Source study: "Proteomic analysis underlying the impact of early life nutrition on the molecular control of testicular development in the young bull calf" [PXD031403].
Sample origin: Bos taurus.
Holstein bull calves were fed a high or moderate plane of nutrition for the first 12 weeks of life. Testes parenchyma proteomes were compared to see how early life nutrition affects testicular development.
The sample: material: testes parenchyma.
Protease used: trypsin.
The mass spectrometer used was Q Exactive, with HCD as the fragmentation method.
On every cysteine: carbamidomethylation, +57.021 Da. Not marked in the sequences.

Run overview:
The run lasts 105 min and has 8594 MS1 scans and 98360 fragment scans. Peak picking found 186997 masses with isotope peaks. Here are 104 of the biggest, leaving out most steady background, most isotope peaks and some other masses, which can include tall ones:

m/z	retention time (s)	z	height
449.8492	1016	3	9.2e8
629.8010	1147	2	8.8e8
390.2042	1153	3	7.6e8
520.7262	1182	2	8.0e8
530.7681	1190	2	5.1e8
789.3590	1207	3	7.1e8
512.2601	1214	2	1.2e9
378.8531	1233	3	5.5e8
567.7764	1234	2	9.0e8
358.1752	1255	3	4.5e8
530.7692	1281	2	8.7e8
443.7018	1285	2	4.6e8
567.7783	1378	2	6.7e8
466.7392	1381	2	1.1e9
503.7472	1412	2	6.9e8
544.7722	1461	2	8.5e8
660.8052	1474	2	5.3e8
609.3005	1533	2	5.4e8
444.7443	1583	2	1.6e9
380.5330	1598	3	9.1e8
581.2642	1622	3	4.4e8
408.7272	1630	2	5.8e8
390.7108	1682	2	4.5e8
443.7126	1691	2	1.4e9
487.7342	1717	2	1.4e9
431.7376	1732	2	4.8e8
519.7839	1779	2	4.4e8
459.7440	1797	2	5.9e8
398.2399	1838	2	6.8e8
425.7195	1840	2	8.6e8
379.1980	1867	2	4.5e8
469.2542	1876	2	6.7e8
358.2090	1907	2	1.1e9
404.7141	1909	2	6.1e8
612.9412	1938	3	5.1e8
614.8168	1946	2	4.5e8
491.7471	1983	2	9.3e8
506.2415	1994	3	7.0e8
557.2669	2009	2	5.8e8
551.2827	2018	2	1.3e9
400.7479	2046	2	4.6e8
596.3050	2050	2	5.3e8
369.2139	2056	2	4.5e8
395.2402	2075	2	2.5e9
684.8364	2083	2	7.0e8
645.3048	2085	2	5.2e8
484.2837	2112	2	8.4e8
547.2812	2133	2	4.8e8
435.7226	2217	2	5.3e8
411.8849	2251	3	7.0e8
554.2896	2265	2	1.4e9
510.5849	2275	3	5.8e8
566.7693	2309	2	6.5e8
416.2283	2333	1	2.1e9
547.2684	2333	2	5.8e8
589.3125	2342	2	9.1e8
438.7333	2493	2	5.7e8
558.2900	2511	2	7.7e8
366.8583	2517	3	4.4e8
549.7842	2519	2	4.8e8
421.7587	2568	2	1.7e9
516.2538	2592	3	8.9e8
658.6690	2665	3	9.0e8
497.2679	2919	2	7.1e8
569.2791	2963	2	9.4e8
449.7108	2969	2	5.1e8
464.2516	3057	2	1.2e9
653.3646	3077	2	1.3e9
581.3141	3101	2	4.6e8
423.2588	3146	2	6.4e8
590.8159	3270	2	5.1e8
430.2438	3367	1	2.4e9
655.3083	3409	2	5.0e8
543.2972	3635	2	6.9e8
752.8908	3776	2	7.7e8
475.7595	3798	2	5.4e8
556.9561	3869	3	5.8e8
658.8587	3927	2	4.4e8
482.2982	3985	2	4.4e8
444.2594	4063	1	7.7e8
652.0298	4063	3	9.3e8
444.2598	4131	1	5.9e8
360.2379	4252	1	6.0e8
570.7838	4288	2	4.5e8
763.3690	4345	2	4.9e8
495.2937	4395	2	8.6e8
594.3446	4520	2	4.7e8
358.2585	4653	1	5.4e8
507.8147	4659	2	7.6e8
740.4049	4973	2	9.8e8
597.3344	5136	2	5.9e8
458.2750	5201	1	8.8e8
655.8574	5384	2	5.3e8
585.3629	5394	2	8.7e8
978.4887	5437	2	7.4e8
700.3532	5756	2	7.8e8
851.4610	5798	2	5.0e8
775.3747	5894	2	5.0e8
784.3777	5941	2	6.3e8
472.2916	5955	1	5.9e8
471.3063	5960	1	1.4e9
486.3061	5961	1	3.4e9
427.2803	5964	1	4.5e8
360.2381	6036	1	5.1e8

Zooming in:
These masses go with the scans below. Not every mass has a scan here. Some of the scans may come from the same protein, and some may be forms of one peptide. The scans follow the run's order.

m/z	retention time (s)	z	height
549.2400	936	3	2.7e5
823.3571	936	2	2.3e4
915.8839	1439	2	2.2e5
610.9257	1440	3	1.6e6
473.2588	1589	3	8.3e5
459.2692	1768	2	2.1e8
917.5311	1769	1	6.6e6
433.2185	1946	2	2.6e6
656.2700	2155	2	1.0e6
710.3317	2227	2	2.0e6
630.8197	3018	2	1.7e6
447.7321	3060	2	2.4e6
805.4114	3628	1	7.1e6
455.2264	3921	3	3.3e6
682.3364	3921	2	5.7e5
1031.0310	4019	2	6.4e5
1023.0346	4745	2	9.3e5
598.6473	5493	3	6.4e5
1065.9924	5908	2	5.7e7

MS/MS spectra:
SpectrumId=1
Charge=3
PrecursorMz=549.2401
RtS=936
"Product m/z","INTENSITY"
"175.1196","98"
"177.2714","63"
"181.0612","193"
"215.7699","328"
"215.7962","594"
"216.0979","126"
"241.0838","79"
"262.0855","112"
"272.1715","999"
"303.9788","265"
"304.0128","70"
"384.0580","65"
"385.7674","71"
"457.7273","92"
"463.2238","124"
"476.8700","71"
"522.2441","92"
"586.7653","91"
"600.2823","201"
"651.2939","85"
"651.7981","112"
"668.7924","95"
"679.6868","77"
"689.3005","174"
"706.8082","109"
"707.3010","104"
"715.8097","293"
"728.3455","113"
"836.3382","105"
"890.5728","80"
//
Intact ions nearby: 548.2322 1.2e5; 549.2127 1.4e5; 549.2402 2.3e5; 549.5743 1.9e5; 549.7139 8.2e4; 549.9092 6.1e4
Labelled peaks: y1+ +R (175.1196), y5+ (463.2238), y6+ +H (600.2823), y7+ +Q (728.3455), y9++ +SV (457.7273), y10++ +E (522.2441), y11++ +E (586.7653), y12++ +E (651.2939), y13++ +E (715.8097), b2+ +SQ (216.0979), y13-H2O++ (706.8082), y13-NH3++ (707.3010), y12++ M+1 (651.7981)
Call: SQEEEESVQHSSGGR
How sure: confident
Protein: G-patch domain containing 8 (GPATCH8, A0AAA9SQZ6)

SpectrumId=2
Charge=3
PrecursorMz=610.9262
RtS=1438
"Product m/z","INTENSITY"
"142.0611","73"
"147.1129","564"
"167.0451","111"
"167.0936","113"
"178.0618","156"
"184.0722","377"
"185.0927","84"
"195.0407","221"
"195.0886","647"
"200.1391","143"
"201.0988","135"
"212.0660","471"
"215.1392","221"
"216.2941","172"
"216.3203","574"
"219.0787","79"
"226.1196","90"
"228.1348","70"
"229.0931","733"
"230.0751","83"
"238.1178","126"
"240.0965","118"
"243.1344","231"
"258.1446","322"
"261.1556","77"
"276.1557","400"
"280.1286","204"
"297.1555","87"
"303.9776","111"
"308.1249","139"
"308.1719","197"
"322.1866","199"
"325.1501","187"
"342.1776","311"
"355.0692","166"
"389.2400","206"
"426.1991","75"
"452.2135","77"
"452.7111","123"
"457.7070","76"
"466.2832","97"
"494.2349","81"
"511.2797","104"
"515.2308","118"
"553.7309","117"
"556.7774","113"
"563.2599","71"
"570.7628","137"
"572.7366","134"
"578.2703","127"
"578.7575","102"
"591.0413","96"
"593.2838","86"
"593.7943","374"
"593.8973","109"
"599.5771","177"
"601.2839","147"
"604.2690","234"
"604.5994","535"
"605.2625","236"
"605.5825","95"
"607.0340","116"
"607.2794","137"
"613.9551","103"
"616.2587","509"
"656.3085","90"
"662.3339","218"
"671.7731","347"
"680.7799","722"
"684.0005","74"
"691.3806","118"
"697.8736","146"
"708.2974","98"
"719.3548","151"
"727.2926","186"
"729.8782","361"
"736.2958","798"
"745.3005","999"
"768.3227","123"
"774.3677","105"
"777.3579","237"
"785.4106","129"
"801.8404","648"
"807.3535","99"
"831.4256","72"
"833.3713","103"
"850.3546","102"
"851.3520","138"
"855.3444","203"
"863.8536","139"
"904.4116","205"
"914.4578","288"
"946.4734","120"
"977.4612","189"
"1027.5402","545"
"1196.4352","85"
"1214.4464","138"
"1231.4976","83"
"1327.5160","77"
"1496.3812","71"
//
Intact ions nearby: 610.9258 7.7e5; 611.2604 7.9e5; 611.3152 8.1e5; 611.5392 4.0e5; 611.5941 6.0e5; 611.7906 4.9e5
Labelled peaks: y1+ +K (147.1129), y2+ +E (276.1557), y3+ +I (389.2400), y6+ +GSE (662.3339), y7+ +D (777.3579), y9++ +DH (515.2308), y10++ +D (572.7366), y11+ +S (1231.4976), y11++ (616.2587), y12++ +E (680.7799), y13++ +E (745.3005), y14++ +L (801.8404), b2+ +NN (229.0931), b3+ +L (342.1776), y2-H2O+ (258.1446), y12-H2O++ (671.7731), y13-H2O++ (736.2958), y15-NH3++ (850.3546), b2-NH3+ (212.0660), b3-NH3+ (325.1501), a2+ (201.0988)
Call: NNLEESDDHDGSEIEK
How sure: confident
Protein: Serine/threonine kinase 31 (STK31, A0AAA9TTV1)
Likely also present: GHLENNPALEK (2+), giving b2+ (195.0886), b3+ (308.1719), y7+ (785.4106), y8+ (914.4578), b9+ (946.4734), y9+ (1027.5402)

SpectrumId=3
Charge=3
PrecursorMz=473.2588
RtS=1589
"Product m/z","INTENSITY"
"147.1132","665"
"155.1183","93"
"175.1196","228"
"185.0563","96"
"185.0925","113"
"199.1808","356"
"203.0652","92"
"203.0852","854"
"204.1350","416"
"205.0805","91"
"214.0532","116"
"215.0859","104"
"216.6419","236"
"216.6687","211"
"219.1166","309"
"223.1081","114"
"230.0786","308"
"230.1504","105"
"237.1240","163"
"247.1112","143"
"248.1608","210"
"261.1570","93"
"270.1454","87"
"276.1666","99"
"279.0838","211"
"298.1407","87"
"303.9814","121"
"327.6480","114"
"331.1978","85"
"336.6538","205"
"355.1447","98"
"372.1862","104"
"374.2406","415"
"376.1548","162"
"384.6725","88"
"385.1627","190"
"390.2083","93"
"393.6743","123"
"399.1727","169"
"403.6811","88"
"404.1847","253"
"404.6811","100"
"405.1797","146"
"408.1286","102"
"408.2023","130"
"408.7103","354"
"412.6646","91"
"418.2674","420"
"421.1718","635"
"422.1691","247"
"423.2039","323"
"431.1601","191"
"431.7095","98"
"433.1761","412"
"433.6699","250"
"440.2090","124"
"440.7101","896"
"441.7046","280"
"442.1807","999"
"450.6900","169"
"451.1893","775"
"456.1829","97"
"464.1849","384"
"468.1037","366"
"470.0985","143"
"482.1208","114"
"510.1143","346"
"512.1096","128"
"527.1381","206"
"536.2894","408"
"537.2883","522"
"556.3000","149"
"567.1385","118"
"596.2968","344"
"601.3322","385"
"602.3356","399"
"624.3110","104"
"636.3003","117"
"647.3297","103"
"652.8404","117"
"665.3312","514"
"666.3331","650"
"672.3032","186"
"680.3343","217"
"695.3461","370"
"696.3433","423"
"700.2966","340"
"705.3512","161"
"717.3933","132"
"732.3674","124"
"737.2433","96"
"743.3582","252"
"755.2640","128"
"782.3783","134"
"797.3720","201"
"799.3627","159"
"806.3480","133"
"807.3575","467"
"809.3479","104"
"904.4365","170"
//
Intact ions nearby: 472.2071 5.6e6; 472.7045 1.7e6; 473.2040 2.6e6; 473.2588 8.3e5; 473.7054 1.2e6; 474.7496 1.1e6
Labelled peaks: y1+ +K (147.1132), y2+ +N (261.1570), y5+ +KEE (647.3297), y7+ +EQ (904.4365), y10++ +SSI (596.2968), y11++ +I (652.8404), y3-H2O+ (372.1862), a2+ (199.1808)
Call: IISSIEQKEENK
How sure: fairly confident
Protein: 14-3-3 protein epsilon (YWHAE, P62261)

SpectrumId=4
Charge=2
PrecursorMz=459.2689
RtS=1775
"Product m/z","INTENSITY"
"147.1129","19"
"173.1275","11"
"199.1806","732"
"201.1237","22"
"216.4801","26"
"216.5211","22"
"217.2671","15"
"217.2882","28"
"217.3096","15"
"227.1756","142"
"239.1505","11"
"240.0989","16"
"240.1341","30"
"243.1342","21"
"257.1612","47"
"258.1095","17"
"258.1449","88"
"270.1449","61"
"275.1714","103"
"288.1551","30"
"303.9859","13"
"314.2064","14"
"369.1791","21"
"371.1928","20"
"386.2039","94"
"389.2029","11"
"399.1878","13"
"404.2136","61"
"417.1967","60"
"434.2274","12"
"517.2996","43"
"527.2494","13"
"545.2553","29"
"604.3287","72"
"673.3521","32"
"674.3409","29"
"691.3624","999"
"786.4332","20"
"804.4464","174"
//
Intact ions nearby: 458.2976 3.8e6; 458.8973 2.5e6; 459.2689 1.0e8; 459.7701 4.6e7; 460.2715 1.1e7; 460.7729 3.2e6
Labelled peaks: y1+ +K (147.1129), y2+ +Q (275.1714), y3+ +E (404.2136), y4+ +I (517.2996), y5+ +S (604.3287), y6+ +S (691.3624), y7+ +I (804.4464), b2+ +II (227.1756), b3+ +S (314.2064), y2-H2O+ (257.1612), y2-NH3+ (258.1449), y3-H2O+ (386.2039), y6-H2O+ (673.3521), y6-NH3+ (674.3409), y7-H2O+ (786.4332), a2+ (199.1806), int IS-CO (173.1275), int IS (201.1237), int EQ-H2O (240.0989), int IE (243.1342), int EQ (258.1095), int ISS-H2O (270.1449), int ISS (288.1551), int IEQ (371.1928), int SSIE (417.1967)
Call: IISSIEQK
How sure: confident
Protein: 14-3-3 protein epsilon (YWHAE, P62261)

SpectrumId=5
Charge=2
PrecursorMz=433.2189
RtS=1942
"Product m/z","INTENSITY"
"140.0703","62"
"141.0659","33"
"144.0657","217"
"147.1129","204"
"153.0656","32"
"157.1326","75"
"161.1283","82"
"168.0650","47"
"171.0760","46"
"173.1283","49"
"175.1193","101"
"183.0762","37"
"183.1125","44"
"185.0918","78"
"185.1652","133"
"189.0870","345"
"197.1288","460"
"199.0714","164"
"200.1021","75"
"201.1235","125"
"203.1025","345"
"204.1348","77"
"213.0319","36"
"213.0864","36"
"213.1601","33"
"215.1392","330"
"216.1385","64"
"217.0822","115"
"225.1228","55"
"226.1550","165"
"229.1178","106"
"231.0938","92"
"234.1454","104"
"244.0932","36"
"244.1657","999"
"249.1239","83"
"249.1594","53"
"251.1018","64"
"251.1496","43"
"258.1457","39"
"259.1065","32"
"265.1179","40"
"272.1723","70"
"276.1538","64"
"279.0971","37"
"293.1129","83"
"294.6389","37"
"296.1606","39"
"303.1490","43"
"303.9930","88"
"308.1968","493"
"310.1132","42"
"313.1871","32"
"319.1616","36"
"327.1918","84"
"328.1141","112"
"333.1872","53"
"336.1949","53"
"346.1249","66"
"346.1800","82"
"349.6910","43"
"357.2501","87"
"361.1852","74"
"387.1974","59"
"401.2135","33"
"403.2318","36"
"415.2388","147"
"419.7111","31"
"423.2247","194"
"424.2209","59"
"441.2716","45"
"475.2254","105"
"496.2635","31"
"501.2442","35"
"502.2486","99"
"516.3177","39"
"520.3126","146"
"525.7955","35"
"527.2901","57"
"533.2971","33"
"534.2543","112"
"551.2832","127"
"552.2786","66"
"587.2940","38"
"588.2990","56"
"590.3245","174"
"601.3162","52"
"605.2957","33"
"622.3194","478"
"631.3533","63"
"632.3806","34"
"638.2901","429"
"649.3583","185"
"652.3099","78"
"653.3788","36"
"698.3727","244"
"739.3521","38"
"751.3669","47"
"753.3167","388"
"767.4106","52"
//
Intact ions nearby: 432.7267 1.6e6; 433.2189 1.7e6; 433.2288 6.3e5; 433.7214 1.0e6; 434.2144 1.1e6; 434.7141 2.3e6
Labelled peaks: y1+ +K (147.1129), y2+ +P (244.1657), y3+ +I (357.2501), y4+ +Y (520.3126), y5+ +E (649.3583), b2+ +DT (217.0822), b3+ +E (346.1249), y2-H2O+ (226.1550), b2-H2O+ (199.0714), b3-H2O+ (328.1141), a2+ (189.0870)
Call: DTEYIPK
How sure: confident
Protein: Serine/threonine kinase 31 (STK31, A0AAA9TTV1)

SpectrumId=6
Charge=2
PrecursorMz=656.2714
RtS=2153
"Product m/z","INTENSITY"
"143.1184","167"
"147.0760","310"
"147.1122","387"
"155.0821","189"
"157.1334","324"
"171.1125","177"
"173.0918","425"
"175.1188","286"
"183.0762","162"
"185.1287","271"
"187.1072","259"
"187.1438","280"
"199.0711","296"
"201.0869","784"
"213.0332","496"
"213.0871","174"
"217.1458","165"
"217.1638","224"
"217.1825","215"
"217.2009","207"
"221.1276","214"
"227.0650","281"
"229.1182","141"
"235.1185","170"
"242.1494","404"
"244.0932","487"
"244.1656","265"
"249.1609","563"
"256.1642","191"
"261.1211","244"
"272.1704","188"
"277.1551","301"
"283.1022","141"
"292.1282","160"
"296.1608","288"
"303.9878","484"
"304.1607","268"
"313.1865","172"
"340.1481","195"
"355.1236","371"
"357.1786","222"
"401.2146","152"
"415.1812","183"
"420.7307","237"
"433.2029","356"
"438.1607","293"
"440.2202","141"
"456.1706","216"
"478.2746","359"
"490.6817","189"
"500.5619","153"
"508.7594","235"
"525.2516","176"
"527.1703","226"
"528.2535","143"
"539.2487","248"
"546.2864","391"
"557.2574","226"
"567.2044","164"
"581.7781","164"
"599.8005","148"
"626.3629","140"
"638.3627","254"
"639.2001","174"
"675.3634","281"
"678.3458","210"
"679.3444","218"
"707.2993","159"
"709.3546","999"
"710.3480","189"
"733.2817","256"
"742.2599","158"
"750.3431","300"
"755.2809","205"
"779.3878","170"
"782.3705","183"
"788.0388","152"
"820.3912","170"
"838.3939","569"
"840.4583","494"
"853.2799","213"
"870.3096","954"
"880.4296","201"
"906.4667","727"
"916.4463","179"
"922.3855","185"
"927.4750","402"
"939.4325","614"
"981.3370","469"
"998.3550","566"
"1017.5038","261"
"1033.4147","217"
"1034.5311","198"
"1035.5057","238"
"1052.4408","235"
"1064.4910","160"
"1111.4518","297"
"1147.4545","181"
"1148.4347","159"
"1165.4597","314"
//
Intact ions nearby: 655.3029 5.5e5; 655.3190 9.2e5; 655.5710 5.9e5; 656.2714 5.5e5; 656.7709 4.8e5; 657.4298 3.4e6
Labelled peaks: y1+ +Q (147.0760), y2+ +N (261.1211), y4+ +D[Cation:Na]E (527.1703), y6+ +VE (755.2809), y7+ +D (870.3096), y9+ +LQ (1111.4518), b2+ +EA (201.0869), b5+ +LQD (557.2574), b8+ +VED[Cation:Na] (922.3855), b10+ +EN (1165.4597), y2-NH3+ (244.0932), y7-NH3+ (853.2799), y8-NH3+ (981.3370), b2-H2O+ (183.0762), b3-H2O+ (296.1608), b5-H2O+ (539.2487), b9-H2O+ (1033.4147), b10-H2O+ (1147.4545), b10-NH3+ (1148.4347), a2+ (173.0918), int ALQ (313.1865), int LQD (357.1786)
Call: EALQDVEDENQ and a sodium ion in place of a proton (+21.982 Da), position not fixed by the fragments
How sure: fairly confident
Protein: 14-3-3 protein epsilon (YWHAE, P62261)

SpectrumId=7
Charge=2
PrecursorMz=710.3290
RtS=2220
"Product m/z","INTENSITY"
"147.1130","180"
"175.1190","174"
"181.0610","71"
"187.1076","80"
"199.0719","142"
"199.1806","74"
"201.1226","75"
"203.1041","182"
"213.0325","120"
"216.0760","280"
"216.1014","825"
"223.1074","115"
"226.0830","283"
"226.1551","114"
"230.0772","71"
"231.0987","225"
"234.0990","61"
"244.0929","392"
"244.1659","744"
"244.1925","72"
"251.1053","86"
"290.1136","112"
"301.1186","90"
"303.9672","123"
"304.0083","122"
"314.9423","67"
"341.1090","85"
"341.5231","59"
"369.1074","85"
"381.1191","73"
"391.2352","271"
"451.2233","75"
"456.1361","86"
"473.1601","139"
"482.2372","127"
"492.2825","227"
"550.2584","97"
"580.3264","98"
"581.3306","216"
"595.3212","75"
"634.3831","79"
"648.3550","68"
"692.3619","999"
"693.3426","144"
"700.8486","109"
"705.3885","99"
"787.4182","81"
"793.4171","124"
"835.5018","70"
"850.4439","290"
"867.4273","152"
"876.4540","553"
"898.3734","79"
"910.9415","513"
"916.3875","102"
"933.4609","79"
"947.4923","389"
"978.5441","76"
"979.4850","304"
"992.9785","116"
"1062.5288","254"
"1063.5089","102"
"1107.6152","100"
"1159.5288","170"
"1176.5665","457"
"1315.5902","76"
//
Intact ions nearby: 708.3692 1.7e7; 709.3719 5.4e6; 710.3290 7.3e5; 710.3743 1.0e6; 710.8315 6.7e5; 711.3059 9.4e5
Labelled peaks: y1+ +K (147.1130), y2+ +P (244.1659), y3+ +F (391.2352), y4+ +T (492.2825), y6+ +NV (705.3885), y8+ +GN (876.4540), y9+ +A (947.4923), y10+ +D (1062.5288), y11+ +N (1176.5665), b2+ +NE (244.0929), b4+ +ND (473.1601), y2-H2O+ (226.1551), y11-NH3+ (1159.5288), b2-H2O+ (226.0830), b3-NH3+ (341.1090), b4-NH3+ (456.1361), a2+ (216.1014), int VT (201.1226), int ND (230.0772)
Call: NENDAGNNVTFPK
How sure: confident
Protein: Serine/threonine kinase 31 (STK31, A0AAA9TTV1)

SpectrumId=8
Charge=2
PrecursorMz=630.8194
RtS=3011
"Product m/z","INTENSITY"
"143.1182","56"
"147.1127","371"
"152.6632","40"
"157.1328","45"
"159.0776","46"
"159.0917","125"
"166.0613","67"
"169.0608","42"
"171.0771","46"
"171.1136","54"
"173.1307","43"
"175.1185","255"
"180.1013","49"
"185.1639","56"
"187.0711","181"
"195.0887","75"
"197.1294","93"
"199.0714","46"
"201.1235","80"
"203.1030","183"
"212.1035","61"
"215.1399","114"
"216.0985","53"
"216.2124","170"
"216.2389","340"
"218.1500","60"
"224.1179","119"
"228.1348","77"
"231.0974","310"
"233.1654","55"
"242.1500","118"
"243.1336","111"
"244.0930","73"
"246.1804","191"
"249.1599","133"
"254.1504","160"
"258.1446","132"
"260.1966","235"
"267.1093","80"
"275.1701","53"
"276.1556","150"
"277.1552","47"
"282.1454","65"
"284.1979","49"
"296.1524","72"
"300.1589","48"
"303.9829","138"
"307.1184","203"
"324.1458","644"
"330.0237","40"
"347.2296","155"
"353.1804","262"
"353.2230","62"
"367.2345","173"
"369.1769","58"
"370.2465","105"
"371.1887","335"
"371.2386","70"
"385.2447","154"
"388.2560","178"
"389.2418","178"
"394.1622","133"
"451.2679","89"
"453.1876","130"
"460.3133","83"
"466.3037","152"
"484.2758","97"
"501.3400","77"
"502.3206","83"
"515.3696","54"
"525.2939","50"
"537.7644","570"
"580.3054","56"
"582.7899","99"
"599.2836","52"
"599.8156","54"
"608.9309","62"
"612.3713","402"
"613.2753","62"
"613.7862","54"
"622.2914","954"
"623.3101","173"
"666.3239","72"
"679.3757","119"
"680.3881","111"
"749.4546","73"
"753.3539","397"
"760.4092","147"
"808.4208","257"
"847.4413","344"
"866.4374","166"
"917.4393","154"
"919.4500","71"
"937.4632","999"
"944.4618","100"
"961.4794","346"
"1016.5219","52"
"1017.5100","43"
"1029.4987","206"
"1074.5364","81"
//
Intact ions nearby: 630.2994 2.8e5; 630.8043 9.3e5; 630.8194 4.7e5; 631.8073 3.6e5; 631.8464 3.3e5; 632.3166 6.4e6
Labelled peaks: y1+ +K (147.1127), y2+ +E (276.1556), y3+ +L (389.2418), y4+ +I (502.3206), y6+ +EE (760.4092), y7+ +S (847.4413), y8+ +N (961.4794), b2+ +EG (187.0711), b3+ +I (300.1589), y2-H2O+ (258.1446), y8-NH3+ (944.4618), b2-H2O+ (169.0608), b3-H2O+ (282.1454), a2+ (159.0776)
Call: EGINSEEILEK
How sure: fairly confident
Protein: Serine/threonine kinase 31 (STK31, A0AAA9TTV1)

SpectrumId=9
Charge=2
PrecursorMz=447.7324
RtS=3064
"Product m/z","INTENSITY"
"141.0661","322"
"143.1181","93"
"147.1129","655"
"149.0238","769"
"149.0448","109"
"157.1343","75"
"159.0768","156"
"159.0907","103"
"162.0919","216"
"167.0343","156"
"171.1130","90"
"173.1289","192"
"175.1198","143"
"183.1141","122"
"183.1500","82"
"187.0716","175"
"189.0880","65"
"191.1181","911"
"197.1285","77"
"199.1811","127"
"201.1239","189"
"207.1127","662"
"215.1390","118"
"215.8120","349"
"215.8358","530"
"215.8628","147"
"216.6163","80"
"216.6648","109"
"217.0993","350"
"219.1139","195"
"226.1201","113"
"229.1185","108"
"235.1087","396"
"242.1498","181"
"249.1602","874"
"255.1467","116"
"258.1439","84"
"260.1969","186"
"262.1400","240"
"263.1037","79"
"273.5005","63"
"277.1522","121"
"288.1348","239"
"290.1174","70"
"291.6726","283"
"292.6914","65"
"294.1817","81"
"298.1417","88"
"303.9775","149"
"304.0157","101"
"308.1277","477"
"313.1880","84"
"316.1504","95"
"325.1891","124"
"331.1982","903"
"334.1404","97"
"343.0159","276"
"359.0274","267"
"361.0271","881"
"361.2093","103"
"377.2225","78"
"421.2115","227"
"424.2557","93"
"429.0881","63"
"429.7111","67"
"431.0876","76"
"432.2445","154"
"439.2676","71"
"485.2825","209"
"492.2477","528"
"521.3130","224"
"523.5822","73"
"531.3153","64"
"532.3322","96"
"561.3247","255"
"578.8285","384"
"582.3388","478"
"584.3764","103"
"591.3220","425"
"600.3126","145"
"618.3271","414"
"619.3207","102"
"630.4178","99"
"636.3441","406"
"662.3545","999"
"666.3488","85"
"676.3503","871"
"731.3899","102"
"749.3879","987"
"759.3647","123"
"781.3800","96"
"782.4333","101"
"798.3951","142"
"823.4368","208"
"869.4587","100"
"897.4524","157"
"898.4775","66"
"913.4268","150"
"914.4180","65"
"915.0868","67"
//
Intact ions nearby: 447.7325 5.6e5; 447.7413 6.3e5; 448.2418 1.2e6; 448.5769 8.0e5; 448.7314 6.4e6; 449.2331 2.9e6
Labelled peaks: y1+ +K (147.1129), y2+ +D (262.1400), y3+ +V (361.2093), y5+ +LS (561.3247), y6+ +D (676.3503), b2+ +AF (219.1139), b3+ +D (334.1404), a2+ (191.1181)
Call: AFDLSVDK
How sure: fairly confident
Protein: Serine/threonine kinase 31 (STK31, A0AAA9TTV1)

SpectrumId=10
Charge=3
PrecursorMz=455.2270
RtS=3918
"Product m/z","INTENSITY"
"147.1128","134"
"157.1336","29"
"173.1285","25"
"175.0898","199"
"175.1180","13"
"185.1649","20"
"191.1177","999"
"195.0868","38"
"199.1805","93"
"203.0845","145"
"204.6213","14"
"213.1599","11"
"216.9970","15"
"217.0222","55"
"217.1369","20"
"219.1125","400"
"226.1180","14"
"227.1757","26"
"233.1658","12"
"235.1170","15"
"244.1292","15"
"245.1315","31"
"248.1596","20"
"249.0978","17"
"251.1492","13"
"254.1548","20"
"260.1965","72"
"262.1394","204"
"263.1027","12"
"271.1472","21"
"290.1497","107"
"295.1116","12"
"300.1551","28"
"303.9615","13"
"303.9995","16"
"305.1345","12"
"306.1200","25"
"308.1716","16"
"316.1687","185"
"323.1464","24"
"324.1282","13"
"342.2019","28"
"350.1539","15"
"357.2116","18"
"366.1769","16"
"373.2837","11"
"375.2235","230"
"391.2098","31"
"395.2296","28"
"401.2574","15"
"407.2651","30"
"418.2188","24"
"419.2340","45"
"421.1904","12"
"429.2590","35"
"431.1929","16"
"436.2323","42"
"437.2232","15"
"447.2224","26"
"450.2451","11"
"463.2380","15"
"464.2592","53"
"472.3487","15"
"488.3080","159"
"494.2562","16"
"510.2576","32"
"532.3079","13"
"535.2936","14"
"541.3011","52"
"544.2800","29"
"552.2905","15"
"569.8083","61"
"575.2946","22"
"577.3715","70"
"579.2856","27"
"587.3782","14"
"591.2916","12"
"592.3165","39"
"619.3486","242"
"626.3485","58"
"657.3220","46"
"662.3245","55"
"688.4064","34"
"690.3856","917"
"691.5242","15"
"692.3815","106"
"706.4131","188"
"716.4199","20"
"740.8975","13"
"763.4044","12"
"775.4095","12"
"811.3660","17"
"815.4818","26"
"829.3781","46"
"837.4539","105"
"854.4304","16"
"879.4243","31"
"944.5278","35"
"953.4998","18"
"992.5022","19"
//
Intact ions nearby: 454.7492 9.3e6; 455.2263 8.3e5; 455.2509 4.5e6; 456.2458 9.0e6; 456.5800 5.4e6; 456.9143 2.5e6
Labelled peaks: y1+ +K (147.1128), y2+ +T (248.1596), y3+ +F (395.2296), y4+ +D (510.2576), y5+ +F (657.3220), y7+ +GD (829.3781), b3+ +QHG (323.1464), b4+ +I (436.2323), b5+ +V (535.2936), b6+ +G (592.3165), b8+ +DF (854.4304), y7-H2O+ (811.3660), b2-NH3+ (249.0978), b3-H2O+ (305.1345), b3-NH3+ (306.1200), b4-H2O+ (418.2188), b6-NH3+ (575.2946)
Call: QHGIVGDFDFTK
How sure: fairly confident
Protein: Serine/threonine kinase 31 (STK31, A0AAA9TTV1)
Likely also present: AFAMIIDK (2+), giving b2+ (219.1125), y2+ (262.1394), b3+ (290.1497), y3+ (375.2235), b4+ (421.1904), y4+ (488.3080), y5+ (619.3486), y6+ (690.3856), y7+ (837.4539)

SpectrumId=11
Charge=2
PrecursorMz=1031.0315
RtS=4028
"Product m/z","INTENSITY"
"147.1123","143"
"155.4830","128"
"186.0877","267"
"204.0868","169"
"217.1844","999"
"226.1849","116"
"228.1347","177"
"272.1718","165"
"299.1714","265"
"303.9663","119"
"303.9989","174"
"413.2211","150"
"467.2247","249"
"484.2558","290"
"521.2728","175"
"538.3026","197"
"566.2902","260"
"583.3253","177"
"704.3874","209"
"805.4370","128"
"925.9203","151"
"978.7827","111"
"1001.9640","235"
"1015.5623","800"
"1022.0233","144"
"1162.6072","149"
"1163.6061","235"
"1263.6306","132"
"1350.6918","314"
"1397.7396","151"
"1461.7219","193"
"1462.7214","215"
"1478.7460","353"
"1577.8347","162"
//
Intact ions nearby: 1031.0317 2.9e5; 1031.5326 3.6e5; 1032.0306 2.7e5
Labelled peaks: y1+ +K (147.1123), y6+ (704.3874), y7+ +T (805.4370), y9+ +PL (1015.5623), y10+ +M[Oxidation] (1162.6072), y11+ +T (1263.6306), y12+ +S (1350.6918), y13+ +Q (1478.7460), y14+ +V (1577.8347), b2+ +AN (186.0877), b3+ +L (299.1714), b4+ +N (413.2211), b5+ +A (484.2558), b6+ +V (583.3253), y13-NH3+ (1461.7219), b5-NH3+ (467.2247), b6-NH3+ (566.2902), precursor-H2O++ (1022.0233), int NL (228.1347), y13-NH3+ M+1 (1462.7214)
Call: ANLNAVQSTM[Oxidation]PLTSEEVLK
How sure: confident
Protein: Serine/threonine kinase 31 (STK31, A0AAA9TTV1)

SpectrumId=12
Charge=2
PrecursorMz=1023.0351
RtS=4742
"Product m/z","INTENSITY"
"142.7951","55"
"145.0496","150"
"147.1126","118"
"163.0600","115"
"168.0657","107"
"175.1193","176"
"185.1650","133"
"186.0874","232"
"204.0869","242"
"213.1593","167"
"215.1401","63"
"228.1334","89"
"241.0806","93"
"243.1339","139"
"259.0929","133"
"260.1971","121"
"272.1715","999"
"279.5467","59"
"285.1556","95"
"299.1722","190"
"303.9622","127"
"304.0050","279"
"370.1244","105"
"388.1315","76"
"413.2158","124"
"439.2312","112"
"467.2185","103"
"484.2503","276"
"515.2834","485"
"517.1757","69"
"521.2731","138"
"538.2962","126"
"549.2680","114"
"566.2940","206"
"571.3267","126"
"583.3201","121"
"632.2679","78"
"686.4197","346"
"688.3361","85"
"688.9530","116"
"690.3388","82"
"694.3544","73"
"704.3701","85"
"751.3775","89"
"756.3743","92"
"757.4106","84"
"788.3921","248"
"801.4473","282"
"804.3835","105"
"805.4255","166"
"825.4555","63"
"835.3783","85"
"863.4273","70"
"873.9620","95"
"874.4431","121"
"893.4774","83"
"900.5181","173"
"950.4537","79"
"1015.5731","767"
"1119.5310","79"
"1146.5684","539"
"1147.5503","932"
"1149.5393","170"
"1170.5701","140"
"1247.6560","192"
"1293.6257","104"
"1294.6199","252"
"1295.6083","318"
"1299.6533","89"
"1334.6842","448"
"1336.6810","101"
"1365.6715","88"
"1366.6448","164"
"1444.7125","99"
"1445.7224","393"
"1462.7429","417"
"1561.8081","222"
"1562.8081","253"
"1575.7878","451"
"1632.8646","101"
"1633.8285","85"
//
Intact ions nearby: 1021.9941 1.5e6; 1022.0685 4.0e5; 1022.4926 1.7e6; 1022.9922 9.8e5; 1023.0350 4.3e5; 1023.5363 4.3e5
Relative to scan 11, the neutral mass is about 15.99 Da lighter. The peaks in common include scan 11's b2+, b3+, b4+, b5+, b6+, y1+, y7+ and y9+. Shifted by that mass: that scan's y11+ to 1247.6560, y12+ to 1334.6842, y13+ to 1462.7429, y14+ to 1561.8081.
Labelled peaks: y1+ +K (147.1126), y2+ +L (260.1971), y6+ (704.3701), y7+ +T (805.4255), y9+ +PL (1015.5731), y11+ +TM (1247.6560), y12+ +S (1334.6842), y13+ +Q (1462.7429), y14+ +V (1561.8081), y15+ +A (1632.8646), y16++ +N (873.9620), b2+ +AN (186.0874), b3+ +L (299.1722), b4+ +N (413.2158), b5+ +A (484.2503), b6+ +V (583.3201), y7-NH3+ (788.3921), y8-H2O+ (900.5181), y13-H2O+ (1444.7125), y13-NH3+ (1445.7224), b5-NH3+ (467.2185), b6-NH3+ (566.2940), b7-NH3+ (694.3544), int NAV (285.1556), y14+ M+1 (1562.8081)
Call: ANLNAVQSTMPLTSEEVLK
How sure: confident
Protein: Serine/threonine kinase 31 (STK31, A0AAA9TTV1)

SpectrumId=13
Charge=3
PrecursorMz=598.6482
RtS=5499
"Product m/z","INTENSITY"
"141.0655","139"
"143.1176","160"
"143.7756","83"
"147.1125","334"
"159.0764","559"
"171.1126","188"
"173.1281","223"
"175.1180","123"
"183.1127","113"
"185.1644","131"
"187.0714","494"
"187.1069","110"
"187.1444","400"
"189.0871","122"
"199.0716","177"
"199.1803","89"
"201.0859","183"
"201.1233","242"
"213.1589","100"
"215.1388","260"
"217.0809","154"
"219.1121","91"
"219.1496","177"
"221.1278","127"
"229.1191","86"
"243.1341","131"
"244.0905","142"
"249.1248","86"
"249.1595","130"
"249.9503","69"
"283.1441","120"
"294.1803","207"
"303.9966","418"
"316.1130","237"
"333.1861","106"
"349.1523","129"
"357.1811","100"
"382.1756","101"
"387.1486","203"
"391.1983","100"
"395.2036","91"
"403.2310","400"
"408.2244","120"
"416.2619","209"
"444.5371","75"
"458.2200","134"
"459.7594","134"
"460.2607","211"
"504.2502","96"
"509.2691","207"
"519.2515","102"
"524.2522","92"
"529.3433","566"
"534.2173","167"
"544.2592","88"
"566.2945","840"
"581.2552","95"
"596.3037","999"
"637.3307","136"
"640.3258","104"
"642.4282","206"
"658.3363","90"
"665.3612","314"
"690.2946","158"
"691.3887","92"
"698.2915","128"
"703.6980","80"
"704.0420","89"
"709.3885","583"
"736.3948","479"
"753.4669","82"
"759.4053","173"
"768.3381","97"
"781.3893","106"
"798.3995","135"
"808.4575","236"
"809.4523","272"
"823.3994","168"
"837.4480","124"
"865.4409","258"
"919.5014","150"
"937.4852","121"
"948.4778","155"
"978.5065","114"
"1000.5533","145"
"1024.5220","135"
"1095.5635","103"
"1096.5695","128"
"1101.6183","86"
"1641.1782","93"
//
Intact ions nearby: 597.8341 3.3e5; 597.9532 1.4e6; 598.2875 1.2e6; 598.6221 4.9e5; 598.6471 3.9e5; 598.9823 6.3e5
Labelled peaks: y1+ +K (147.1125), y4+ +GQA (403.2310), y5+ +Y (566.2945), y6+ +V (665.3612), y6++ (333.1861), y7+ +A (736.3948), y8+ +E (865.4409), y9+ +L (978.5065), b2+ +TL (215.1388), b4+ +QD (458.2200), b6+ +LS (658.3363), y2-NH3+ (201.1233), y15-H2O++ (781.3893), b6-H2O+ (640.3258), b8-H2O+ (798.3995), a2+ (187.1444), int YGQ (349.1523), int AVYG (391.1983)
Call: TLQDLSASLEAVYGQAK
How sure: confident
Protein: Serine/threonine kinase 31 (STK31, A0AAA9TTV1)
Likely also present: DAEAFYASEVLSTNFK (3+), giving b2+ (187.0714), y2+ (294.1803), b3+ (316.1130), b4+ (387.1486), y3+ (408.2244), y4+ (509.2691), b5+ (534.2173), y5+ (596.3037), y6+ (709.3885), y7+ (808.4575), y10+ (1095.5635)

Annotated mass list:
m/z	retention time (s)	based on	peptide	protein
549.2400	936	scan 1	SQEEEESVQHSSGGR	GPATCH8
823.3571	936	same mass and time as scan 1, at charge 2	SQEEEESVQHSSGGR	GPATCH8
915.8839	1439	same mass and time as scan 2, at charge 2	NNLEESDDHDGSEIEK	STK31
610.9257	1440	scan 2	NNLEESDDHDGSEIEK	STK31
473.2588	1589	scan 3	IISSIEQKEENK	YWHAE
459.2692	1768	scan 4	IISSIEQK	YWHAE
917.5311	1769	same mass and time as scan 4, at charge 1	IISSIEQK	YWHAE
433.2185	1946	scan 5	DTEYIPK	STK31
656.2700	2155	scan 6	EALQDVEDENQ + a sodium ion in place of a proton (+21.982 Da) (site open)	YWHAE
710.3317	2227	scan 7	NENDAGNNVTFPK	STK31
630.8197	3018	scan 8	EGINSEEILEK	STK31
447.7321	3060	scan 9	AFDLSVDK	STK31
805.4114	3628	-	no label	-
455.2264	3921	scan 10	QHGIVGDFDFTK	STK31
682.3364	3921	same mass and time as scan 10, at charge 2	QHGIVGDFDFTK	STK31
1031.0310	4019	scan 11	ANLNAVQSTM[Oxidation]PLTSEEVLK	STK31
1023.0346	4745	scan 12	ANLNAVQSTMPLTSEEVLK	STK31
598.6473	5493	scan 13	TLQDLSASLEAVYGQAK	STK31
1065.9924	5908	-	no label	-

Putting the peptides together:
- Scans 2, 5, 7, 8, 9, 10, 11, 12 and 13: 8 peptides of Serine/threonine kinase 31 (STK31, A0AAA9TTV1). These scans cover residues 273-285, 474-501, 537-544, 655-670, 819-837, 870-881 and 990-996 of its 1022 residues.
- Scans 3, 4 and 6: 3 peptides of 14-3-3 protein epsilon (YWHAE, P62261). These scans cover residues 62-73 and 245-255 of its 255 residues.